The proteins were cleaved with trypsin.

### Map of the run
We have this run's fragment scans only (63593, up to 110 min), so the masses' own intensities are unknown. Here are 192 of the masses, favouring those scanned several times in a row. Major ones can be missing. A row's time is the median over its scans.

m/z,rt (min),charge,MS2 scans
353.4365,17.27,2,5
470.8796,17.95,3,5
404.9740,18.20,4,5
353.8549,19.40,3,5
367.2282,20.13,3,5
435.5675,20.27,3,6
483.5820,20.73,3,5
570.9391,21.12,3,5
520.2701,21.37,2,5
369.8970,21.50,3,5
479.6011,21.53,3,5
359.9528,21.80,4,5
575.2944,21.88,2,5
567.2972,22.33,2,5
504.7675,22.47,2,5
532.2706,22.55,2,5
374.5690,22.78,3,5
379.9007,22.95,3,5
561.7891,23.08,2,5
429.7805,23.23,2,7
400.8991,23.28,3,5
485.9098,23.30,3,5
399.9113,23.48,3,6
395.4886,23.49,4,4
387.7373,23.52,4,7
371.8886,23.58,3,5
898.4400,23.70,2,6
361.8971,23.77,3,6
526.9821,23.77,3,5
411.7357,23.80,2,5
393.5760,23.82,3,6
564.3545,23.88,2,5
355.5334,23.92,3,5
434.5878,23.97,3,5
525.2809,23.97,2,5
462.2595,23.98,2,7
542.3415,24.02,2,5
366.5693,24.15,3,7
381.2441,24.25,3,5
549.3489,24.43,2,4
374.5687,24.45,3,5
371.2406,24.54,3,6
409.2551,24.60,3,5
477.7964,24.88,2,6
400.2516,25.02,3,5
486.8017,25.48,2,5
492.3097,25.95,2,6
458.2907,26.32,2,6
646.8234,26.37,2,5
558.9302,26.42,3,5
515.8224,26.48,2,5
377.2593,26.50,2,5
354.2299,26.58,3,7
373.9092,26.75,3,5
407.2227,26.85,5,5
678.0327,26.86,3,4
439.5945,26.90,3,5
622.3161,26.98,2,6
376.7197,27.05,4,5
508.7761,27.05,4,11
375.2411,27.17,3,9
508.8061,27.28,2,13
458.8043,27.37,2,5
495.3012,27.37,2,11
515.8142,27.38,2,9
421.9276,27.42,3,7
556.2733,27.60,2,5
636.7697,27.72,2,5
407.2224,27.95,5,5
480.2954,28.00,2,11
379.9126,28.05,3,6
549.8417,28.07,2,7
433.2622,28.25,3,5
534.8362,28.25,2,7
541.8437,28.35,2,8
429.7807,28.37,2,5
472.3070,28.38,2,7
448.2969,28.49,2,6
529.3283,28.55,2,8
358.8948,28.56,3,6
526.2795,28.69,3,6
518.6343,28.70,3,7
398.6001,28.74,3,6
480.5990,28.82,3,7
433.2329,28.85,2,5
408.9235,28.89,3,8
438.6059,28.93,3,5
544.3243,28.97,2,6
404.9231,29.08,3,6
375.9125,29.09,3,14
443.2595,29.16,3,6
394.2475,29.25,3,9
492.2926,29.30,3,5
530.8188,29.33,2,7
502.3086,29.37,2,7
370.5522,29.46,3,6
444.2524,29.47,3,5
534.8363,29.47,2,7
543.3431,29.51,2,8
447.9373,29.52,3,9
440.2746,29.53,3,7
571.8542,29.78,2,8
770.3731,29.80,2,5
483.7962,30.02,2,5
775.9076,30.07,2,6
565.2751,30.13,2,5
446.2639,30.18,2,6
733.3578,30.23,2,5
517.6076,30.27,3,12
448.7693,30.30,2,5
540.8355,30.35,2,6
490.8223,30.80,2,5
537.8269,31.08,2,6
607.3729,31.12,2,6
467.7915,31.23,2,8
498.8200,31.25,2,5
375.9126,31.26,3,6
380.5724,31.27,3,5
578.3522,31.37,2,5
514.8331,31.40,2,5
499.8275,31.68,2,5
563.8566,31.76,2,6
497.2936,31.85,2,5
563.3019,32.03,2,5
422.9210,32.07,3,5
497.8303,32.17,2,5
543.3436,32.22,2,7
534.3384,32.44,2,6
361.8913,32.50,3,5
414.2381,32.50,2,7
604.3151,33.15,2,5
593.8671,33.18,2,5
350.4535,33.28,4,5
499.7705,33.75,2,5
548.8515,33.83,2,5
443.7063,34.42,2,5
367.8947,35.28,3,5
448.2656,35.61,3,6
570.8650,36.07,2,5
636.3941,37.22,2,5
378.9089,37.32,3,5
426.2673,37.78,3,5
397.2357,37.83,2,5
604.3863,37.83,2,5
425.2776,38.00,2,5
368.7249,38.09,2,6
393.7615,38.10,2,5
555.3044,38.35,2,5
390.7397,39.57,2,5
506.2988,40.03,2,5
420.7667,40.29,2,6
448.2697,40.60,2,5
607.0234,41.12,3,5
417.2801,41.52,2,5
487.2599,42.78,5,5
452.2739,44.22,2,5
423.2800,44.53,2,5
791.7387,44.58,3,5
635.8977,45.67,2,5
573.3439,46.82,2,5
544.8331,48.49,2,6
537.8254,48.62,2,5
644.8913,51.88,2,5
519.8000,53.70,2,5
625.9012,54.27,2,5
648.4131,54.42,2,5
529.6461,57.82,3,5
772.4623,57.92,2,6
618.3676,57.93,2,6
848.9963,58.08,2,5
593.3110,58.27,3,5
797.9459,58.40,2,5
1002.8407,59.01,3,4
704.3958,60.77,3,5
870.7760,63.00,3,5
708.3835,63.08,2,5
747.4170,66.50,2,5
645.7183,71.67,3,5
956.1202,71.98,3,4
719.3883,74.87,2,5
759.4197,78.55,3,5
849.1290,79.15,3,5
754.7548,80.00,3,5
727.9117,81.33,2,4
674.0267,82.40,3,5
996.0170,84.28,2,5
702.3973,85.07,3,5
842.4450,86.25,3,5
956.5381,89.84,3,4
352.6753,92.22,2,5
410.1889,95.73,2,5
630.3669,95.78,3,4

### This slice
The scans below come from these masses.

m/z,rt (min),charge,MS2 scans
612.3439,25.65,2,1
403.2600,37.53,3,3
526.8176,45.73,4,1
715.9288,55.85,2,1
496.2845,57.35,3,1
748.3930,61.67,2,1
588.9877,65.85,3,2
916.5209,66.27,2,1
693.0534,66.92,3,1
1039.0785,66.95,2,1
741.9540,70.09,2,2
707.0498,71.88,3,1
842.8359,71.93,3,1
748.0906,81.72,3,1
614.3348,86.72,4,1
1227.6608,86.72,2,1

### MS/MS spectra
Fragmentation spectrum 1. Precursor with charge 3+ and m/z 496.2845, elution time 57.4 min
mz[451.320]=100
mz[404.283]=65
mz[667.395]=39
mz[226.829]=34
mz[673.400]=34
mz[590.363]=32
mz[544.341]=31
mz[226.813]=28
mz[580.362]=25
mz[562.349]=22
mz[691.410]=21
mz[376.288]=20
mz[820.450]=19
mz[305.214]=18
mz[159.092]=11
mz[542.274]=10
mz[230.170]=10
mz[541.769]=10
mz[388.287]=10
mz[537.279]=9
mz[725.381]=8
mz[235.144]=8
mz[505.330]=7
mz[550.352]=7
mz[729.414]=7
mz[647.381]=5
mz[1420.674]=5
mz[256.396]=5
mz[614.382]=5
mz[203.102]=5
Putative peptide: [+304.2071]-VWTESEK[+304.2071] 0.99
Ions assigned:
mz,ion
159.092,W immonium
305.214,whole tag
376.288,a1
404.283,b1
451.320,y1
562.349,y2-H2O
580.362,y2
590.363,b2
667.395,y3
673.400,b3-H2O
691.410,b3
820.450,b4

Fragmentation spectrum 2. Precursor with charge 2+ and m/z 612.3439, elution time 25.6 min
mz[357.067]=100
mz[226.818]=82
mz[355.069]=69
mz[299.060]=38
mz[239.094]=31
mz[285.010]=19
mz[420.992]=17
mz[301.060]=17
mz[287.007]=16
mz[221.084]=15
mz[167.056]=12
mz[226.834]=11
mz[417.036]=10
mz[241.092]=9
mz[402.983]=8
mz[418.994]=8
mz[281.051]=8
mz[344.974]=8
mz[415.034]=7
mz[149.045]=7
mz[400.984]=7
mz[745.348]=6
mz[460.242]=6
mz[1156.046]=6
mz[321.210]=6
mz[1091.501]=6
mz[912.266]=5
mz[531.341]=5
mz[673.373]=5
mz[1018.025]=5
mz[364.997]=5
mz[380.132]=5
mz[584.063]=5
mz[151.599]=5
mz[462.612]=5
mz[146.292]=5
Putative peptide: no peptide assigned

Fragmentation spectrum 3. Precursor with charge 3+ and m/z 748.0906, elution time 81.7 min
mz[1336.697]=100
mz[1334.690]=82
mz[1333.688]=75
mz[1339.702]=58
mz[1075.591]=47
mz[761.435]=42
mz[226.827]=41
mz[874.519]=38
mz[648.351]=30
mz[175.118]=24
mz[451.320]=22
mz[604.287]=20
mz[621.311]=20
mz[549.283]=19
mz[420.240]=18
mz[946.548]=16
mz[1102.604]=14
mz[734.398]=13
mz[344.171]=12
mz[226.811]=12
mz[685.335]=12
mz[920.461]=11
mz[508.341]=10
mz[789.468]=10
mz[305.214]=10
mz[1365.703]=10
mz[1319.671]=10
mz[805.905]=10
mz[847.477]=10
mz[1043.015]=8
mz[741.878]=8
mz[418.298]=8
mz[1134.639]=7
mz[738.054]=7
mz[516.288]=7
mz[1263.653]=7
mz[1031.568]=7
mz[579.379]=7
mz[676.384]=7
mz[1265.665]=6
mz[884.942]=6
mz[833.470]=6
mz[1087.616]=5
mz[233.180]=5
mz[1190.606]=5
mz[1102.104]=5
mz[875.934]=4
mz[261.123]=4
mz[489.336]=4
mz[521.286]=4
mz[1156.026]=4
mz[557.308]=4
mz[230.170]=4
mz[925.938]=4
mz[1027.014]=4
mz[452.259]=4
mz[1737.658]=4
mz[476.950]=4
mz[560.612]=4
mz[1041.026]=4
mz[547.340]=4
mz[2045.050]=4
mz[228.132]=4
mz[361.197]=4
Putative peptide: [+304.2071]-LEELNQVLYEQQK[+304.2071] 0.90
Ions assigned:
mz,ion
305.214,whole tag
418.298,b1
451.320,y1
547.340,b2
579.379,y2
676.384,b3
789.468,b4
1031.568,b6
Likely interfering peptide: [+304.2071]-DEVILPYWR, 2+, precursor 747.92. Ions: y1 175.118, y2 361.197, b2 549.283, y4 621.311, b3 648.351, y5 734.398, b4 761.435, y6 847.477, b5 874.519, y7 946.548, y8 1075.591, b7 1134.639

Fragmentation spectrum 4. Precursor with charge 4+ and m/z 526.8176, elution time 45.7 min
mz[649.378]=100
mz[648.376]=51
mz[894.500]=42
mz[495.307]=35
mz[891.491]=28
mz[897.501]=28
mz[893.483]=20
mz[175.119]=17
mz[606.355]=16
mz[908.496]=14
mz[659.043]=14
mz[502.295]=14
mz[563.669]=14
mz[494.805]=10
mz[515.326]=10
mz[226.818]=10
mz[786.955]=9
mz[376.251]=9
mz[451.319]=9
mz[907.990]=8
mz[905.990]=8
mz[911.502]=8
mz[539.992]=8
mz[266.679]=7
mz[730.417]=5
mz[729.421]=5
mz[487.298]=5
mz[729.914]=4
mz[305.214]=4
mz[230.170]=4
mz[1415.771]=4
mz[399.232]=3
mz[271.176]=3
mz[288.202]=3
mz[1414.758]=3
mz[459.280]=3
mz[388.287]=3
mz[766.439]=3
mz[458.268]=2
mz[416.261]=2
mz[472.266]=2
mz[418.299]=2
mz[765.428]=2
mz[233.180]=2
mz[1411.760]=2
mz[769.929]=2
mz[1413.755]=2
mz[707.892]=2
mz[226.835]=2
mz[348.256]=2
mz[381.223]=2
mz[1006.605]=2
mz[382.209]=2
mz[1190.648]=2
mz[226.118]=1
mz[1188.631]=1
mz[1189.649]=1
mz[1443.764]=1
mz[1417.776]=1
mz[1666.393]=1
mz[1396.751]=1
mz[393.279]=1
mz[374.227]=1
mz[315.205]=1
Putative peptide: [+304.2071]-ARPQGEK[+304.2071]ELAQLR 0.99
Ions assigned:
mz,ion
175.119,y1
266.679,b2++
271.176,y2-NH3
288.202,y2
305.214,whole tag
315.205,b3++
348.256,a1
376.251,b1
399.232,y3-NH3
416.261,y3
459.280,b7+++
472.266,b6++
487.298,y4
502.295,b8+++
515.326,b2-NH3
539.992,b9+++
563.669,b10+++
606.355,b11+++
729.421,y6
729.914,y10-NH3++
730.417,y10-NH3++ isotope
786.955,y11++

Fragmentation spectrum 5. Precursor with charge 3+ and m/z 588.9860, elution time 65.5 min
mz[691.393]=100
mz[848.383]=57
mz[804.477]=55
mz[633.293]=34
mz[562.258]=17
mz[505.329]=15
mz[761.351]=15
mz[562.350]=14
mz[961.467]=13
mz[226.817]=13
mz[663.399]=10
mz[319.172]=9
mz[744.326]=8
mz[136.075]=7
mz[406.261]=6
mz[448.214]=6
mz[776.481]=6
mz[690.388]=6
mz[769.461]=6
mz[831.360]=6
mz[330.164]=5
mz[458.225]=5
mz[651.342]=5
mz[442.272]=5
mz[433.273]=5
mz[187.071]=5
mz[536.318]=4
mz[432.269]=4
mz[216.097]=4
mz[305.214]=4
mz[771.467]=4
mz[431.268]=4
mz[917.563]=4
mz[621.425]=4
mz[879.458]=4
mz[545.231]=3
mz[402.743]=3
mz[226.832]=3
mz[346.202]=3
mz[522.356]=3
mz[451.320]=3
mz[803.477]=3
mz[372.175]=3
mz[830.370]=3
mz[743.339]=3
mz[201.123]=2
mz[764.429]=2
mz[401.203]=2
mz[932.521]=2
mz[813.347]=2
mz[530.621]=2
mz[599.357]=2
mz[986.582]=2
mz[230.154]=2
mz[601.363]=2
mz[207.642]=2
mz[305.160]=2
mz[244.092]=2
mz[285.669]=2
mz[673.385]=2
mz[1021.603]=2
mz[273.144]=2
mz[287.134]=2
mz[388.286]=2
Putative peptide: [+304.2071]-TVGELLSQANEGSR 0.99
Ions assigned:
mz,ion
187.071,int GE
201.123,int LS
216.097,y4-NH3++
244.092,int NE
287.134,int SQA
305.214,whole tag
319.172,y3
372.175,y7-H2O++
406.261,b1
448.214,y4
505.329,b2
545.231,y5-NH3
562.258,y5
562.350,b3
633.293,y6
663.399,a4
673.385,b4-H2O
691.393,b4
743.339,y7-H2O
744.326,y7-NH3
761.351,y7
776.481,a5
804.477,b5
830.370,y8-H2O
831.360,y8-NH3
848.383,y8
917.563,b6
961.467,y9
986.582,b7-H2O

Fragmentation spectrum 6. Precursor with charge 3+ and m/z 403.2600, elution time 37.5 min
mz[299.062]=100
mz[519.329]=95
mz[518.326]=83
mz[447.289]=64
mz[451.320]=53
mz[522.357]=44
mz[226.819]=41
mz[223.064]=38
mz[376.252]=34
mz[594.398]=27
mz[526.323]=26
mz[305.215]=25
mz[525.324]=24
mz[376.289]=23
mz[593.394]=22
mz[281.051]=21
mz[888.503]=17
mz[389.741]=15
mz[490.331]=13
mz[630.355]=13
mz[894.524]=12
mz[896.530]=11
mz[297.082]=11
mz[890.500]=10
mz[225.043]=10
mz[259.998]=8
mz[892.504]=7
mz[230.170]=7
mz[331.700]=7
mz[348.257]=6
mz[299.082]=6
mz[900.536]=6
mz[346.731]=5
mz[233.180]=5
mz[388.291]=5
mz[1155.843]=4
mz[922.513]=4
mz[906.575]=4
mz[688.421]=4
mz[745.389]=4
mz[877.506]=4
Putative peptide: not identified

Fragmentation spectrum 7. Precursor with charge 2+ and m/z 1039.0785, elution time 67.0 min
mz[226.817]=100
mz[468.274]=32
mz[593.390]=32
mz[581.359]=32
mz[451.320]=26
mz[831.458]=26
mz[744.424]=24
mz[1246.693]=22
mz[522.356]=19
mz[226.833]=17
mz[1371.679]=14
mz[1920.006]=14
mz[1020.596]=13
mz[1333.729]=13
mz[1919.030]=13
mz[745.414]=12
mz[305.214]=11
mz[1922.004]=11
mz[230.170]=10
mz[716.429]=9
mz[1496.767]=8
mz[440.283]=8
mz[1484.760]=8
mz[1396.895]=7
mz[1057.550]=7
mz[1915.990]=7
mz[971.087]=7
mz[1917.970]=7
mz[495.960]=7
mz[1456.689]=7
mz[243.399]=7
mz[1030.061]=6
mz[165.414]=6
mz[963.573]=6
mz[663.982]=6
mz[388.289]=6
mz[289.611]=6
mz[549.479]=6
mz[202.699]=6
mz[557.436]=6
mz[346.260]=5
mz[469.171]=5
Putative peptide: [+304.2071]-YLYSPEGQEIAAK[+304.2071] 0.99
Ions assigned:
mz,ion
305.214,whole tag
440.283,a1
451.320,y1
468.274,b1
522.356,y2
581.359,b2
593.390,y3
716.429,a3
744.424,b3
831.458,b4
963.573,y6
1020.596,y7
1030.061,p-H2O++
1057.550,b6
1246.693,y9
1333.729,y10
1371.679,b9
1484.760,b10
1496.767,y11

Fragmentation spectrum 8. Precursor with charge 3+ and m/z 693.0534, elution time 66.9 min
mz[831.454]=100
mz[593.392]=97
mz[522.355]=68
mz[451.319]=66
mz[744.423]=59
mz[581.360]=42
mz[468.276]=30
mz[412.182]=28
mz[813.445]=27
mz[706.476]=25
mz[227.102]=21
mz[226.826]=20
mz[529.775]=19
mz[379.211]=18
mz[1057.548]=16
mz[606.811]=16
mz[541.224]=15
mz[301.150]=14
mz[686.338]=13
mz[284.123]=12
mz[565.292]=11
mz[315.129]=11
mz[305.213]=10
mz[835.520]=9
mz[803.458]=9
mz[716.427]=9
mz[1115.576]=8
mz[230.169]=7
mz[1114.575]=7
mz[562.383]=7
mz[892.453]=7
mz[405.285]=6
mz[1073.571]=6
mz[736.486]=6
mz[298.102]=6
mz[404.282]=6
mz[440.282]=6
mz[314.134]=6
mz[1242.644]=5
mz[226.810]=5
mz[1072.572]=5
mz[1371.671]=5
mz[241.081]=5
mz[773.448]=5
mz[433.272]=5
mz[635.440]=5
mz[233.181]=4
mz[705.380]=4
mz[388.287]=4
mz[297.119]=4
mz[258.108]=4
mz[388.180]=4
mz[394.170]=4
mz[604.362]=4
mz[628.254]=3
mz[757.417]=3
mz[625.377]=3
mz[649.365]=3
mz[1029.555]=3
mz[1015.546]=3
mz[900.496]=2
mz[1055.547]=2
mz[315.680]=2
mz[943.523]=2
The same neutral mass as scan 7, at another charge and at about the same time. Shared peaks include that scan's b2, b3, b4, b6, b9, y1, y2 and y3.
Putative peptide: [+304.2071]-YLYSPEGQEIAAK[+304.2071] 0.99
Ions assigned:
mz,ion
227.102,int PE
258.108,int QE
284.123,int PEG
297.119,int EGQ-H2O
305.213,whole tag
314.134,int SPE
315.129,int EGQ
412.182,int PEGQ
440.282,a1
451.319,y1
468.276,b1
522.355,y2
541.224,int PEGQE
581.360,b2
593.392,y3
706.476,y4
716.427,a3
744.423,b3
803.458,a4
813.445,b4-H2O
831.454,b4
835.520,y5
1029.555,a6
1057.548,b6
1114.575,b7
1115.576,b7 isotope
1371.671,b9

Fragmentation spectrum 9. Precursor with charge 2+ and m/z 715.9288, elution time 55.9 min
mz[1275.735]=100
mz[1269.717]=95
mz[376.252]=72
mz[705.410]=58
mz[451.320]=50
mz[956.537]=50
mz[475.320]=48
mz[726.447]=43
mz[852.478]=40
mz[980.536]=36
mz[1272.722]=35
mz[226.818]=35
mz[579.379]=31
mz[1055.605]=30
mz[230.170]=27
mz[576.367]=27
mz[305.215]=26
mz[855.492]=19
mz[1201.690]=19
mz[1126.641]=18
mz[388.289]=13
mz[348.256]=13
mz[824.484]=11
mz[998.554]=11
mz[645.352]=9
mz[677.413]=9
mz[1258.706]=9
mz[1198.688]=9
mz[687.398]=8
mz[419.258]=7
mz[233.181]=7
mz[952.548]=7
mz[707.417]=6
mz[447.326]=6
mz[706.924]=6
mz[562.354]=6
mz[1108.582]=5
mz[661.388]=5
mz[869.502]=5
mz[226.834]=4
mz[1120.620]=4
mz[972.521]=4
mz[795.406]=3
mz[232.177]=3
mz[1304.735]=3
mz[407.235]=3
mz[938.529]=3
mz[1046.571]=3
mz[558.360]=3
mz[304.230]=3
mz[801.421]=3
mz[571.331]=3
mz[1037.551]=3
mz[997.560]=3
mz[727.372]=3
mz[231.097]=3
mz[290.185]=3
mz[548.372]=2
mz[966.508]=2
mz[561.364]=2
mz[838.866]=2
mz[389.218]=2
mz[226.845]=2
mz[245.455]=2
Putative peptide: [+304.2071]-AVTEFQK[+304.2071] 0.99
Ions assigned:
mz,ion
231.097,int TE
305.215,whole tag
348.256,a1
376.252,b1
447.326,a2
451.320,y1
475.320,b2
548.372,a3
558.360,b3-H2O
561.364,y2-H2O
562.354,y2-NH3
576.367,b3
579.379,y2
677.413,a4
687.398,b4-H2O
705.410,b4
706.924,p-H2O++
707.417,p-NH3++
726.447,y3
824.484,a5
852.478,b5
855.492,y4
938.529,y5-H2O
952.548,a6
956.537,y5
980.536,b6
1055.605,y6

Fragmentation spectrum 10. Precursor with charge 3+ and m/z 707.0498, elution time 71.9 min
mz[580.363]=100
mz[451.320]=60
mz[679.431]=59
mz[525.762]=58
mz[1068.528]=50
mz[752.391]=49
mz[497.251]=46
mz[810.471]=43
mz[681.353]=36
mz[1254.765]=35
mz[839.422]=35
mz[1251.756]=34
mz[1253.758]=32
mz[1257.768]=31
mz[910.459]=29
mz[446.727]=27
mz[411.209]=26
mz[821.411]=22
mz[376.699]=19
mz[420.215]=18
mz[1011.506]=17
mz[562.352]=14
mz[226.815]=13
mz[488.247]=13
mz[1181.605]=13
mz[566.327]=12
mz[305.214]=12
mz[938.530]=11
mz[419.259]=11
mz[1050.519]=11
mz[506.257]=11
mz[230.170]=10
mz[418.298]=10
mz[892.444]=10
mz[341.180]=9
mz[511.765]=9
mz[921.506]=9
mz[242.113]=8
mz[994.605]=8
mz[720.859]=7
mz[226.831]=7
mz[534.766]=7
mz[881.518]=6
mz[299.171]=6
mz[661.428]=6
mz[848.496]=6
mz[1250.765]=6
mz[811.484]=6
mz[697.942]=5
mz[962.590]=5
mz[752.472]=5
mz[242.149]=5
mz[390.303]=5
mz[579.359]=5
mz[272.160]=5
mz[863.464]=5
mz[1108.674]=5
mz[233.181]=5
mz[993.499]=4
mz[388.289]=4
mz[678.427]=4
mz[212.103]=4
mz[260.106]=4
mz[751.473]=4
Putative peptide: [+304.2071]-NFDASATGLQMVEK[+304.2071] 0.99
Ions assigned:
mz,ion
242.149,int LQ
260.106,int QM
272.160,int TGL
299.171,int GLQ
305.214,whole tag
419.259,b1
451.320,y1
562.352,y2-H2O
566.327,b2
580.363,y2
679.431,y3
681.353,b3
752.391,b4
810.471,y4
821.411,b5-H2O
839.422,b5
892.444,b6-H2O
910.459,b6
921.506,y5-NH3
938.530,y5
993.499,b7-H2O
1011.506,b7
1050.519,b8-H2O
1068.528,b8
1181.605,b9

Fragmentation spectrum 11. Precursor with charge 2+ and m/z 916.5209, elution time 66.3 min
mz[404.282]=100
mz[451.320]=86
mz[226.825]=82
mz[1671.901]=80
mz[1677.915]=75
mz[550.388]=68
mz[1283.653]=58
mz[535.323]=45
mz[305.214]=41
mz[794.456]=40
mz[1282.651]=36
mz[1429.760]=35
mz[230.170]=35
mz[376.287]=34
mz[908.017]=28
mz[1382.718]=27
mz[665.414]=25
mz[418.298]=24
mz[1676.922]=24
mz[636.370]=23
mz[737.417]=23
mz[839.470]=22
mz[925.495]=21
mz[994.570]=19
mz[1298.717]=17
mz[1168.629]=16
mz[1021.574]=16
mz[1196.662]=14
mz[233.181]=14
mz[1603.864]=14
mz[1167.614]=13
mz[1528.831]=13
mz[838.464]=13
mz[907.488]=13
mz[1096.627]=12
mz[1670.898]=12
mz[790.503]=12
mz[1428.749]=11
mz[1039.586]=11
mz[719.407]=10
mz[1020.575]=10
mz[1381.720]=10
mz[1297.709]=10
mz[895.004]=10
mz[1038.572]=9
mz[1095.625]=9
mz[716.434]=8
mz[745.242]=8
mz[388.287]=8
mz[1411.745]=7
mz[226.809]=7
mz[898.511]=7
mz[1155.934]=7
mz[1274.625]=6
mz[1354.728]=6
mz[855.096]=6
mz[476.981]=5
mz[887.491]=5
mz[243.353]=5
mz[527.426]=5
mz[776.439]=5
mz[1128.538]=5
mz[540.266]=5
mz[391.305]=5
Putative peptide: [+304.2071]-VMTTTSIEDVK[+304.2071] 0.99
Ions assigned:
mz,ion
305.214,whole tag
376.287,a1
404.282,b1
451.320,y1
535.323,b2
550.388,y2
636.370,b3
665.414,y3
719.407,b4-H2O
737.417,b4
776.439,y4-H2O
794.456,y4
838.464,b5
907.488,b6-H2O
925.495,b6
994.570,y6
1020.575,b7-H2O
1038.572,b7
1095.625,y7
1167.614,b8
1196.662,y8
1282.651,b9
1297.709,y9
1381.720,b10
1428.749,y10

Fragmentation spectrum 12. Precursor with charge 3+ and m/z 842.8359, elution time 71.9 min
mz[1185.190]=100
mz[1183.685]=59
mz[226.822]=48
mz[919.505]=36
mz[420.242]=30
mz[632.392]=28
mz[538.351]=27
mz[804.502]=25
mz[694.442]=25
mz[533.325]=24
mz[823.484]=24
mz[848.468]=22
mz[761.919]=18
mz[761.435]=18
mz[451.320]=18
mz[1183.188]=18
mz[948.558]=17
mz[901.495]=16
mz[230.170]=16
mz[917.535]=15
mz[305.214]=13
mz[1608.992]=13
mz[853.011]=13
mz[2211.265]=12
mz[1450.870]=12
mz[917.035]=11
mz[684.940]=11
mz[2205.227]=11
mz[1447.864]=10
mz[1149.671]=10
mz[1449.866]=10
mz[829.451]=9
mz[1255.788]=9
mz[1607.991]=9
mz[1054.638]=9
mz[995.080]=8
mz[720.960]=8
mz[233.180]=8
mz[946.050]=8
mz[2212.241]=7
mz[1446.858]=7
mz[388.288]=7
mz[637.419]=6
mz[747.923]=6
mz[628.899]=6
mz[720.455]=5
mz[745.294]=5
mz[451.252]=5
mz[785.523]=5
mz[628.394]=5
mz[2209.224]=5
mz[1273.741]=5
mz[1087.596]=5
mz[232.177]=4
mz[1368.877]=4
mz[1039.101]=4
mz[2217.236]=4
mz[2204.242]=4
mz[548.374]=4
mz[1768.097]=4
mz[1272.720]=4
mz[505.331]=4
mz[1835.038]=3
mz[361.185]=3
Putative peptide: [+304.2071]-DLVESAPAALK[+304.2071]EGVSK[+304.2071] 0.99
Ions assigned:
mz,ion
305.214,whole tag
420.242,b1
451.320,y1
505.331,a2
533.325,b2
538.351,y2
628.394,y6++
628.899,y6++ isotope
632.392,b3
637.419,y3
684.940,y7++
694.442,y4
720.455,y8++
720.960,y8++ isotope
761.435,b4
785.523,int PAALK[+304.2071]
804.502,y10++
823.484,y5
848.468,b5
901.495,b6-H2O
917.035,b12++
917.535,b12++ isotope
919.505,b6
995.080,b14++
1087.596,b8
1255.788,y6
1368.877,y7
1607.991,y10
1608.992,y10 isotope

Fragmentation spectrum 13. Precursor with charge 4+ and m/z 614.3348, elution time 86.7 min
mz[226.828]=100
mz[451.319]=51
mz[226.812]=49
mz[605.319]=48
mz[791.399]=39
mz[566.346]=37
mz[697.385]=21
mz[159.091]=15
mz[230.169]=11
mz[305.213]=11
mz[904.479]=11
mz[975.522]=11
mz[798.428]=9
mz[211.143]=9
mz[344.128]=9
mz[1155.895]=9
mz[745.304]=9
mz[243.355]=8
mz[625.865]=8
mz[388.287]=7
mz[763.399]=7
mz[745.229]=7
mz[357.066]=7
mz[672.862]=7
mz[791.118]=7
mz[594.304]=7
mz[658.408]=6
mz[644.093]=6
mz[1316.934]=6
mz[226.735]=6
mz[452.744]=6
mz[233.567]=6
Putative peptide: [+304.2071]-DGQWIATEPLAGLTMDK[+304.2071] 0.99
Ions assigned:
mz,ion
159.091,W immonium
211.143,int PL
305.213,whole tag
451.319,y1
566.346,y2
605.319,b3
697.385,y3
763.399,a4
791.399,b4
798.428,y4
904.479,b5
975.522,b6

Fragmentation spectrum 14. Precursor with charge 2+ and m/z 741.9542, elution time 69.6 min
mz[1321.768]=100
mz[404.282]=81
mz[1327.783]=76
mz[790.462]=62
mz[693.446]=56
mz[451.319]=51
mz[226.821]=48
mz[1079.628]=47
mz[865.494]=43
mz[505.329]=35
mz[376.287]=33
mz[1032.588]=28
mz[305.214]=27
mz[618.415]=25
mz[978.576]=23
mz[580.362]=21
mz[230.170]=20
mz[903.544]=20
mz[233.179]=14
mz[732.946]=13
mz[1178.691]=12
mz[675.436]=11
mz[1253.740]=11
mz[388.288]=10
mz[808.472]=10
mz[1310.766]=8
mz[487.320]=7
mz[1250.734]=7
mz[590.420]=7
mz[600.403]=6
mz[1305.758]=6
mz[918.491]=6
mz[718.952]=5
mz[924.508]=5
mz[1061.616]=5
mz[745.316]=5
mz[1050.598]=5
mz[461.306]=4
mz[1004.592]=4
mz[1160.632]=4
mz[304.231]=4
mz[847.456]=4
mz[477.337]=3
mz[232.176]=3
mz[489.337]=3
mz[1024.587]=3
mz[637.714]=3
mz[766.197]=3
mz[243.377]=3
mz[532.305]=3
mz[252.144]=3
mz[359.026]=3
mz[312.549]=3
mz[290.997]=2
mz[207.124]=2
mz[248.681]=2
Putative peptide: [+304.2071]-VTLGDLEK[+304.2071] 0.99
Ions assigned:
mz,ion
305.214,whole tag
376.287,a1
404.282,b1
451.319,y1
477.337,a2
487.320,b2-H2O
505.329,b2
580.362,y2
590.420,a3
600.403,b3-H2O
618.415,b3
675.436,b4
693.446,y3
732.946,p-H2O++
790.462,b5
808.472,y4
865.494,y5
903.544,b6
978.576,y6
1004.592,a7
1032.588,b7
1061.616,y7-H2O
1079.628,y7

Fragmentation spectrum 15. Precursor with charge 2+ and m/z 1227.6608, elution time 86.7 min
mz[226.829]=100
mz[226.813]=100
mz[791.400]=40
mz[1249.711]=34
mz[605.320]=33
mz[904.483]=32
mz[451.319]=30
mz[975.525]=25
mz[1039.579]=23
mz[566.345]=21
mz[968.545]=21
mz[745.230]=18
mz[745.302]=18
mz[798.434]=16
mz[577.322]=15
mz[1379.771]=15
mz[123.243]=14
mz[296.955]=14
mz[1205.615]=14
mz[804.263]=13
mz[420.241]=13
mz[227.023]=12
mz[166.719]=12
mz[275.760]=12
The same neutral mass as scan 13, in a different charge state and at about the same time. Shared peaks include scan 13's b3, b4, b5, b6, y1, y2 and y4.
Putative peptide: [+304.2071]-DGQWIATEPLAGLTMDK[+304.2071] 0.99
Ions assigned:
mz,ion
420.241,b1
451.319,y1
566.345,y2
577.322,a3
605.320,b3
791.400,b4
798.434,y4
904.483,b5
968.545,y6
975.525,b6
1039.579,y7
1205.615,b8
1249.711,y9

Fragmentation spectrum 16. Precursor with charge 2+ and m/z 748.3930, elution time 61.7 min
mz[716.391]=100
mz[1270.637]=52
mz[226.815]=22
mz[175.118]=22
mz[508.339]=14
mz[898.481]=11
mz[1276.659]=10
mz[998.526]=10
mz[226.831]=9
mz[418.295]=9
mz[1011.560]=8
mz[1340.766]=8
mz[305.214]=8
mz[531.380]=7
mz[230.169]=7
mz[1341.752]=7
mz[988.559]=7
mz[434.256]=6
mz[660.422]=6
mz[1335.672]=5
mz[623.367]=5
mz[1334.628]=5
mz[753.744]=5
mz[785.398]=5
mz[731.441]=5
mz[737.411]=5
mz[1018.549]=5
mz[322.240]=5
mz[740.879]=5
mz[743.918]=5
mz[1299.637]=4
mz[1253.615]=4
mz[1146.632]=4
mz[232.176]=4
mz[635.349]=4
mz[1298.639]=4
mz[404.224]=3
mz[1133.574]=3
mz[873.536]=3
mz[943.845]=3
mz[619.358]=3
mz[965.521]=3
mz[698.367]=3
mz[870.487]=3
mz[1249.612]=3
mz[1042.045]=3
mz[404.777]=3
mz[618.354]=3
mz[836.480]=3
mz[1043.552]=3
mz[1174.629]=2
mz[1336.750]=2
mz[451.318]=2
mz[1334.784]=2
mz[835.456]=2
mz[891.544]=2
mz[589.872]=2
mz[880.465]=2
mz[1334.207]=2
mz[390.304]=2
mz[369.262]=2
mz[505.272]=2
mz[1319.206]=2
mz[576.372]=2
Putative peptide: [+304.2071]-EYTSIIYM[+15.9949]R 0.90
Ions assigned:
mz,ion
175.118,y1
305.214,whole tag
434.256,b1
698.367,b3
716.391,p-CH4SO++
785.398,b4
870.487,a5
880.465,b5-H2O
898.481,b5
998.526,y8-CH4SO
1011.560,b6
1146.632,a7
1174.629,b7

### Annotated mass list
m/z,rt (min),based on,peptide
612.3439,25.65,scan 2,unknown
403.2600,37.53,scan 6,unknown
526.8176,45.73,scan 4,[+304.2071]-ARPQGEK[+304.2071]ELAQLR
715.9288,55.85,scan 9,[+304.2071]-AVTEFQK[+304.2071]
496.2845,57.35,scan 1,[+304.2071]-VWTESEK[+304.2071]
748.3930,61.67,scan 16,[+304.2071]-EYTSIIYM[+15.9949]R
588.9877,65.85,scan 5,[+304.2071]-TVGELLSQANEGSR
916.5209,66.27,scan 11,[+304.2071]-VMTTTSIEDVK[+304.2071]
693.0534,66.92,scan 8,[+304.2071]-YLYSPEGQEIAAK[+304.2071]
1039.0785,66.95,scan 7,[+304.2071]-YLYSPEGQEIAAK[+304.2071]
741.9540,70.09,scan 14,[+304.2071]-VTLGDLEK[+304.2071]
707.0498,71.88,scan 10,[+304.2071]-NFDASATGLQMVEK[+304.2071]
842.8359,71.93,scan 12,[+304.2071]-DLVESAPAALK[+304.2071]EGVSK[+304.2071]
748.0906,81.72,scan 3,[+304.2071]-LEELNQVLYEQQK[+304.2071]
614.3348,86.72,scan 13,[+304.2071]-DGQWIATEPLAGLTMDK[+304.2071]
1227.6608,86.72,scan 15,[+304.2071]-DGQWIATEPLAGLTMDK[+304.2071]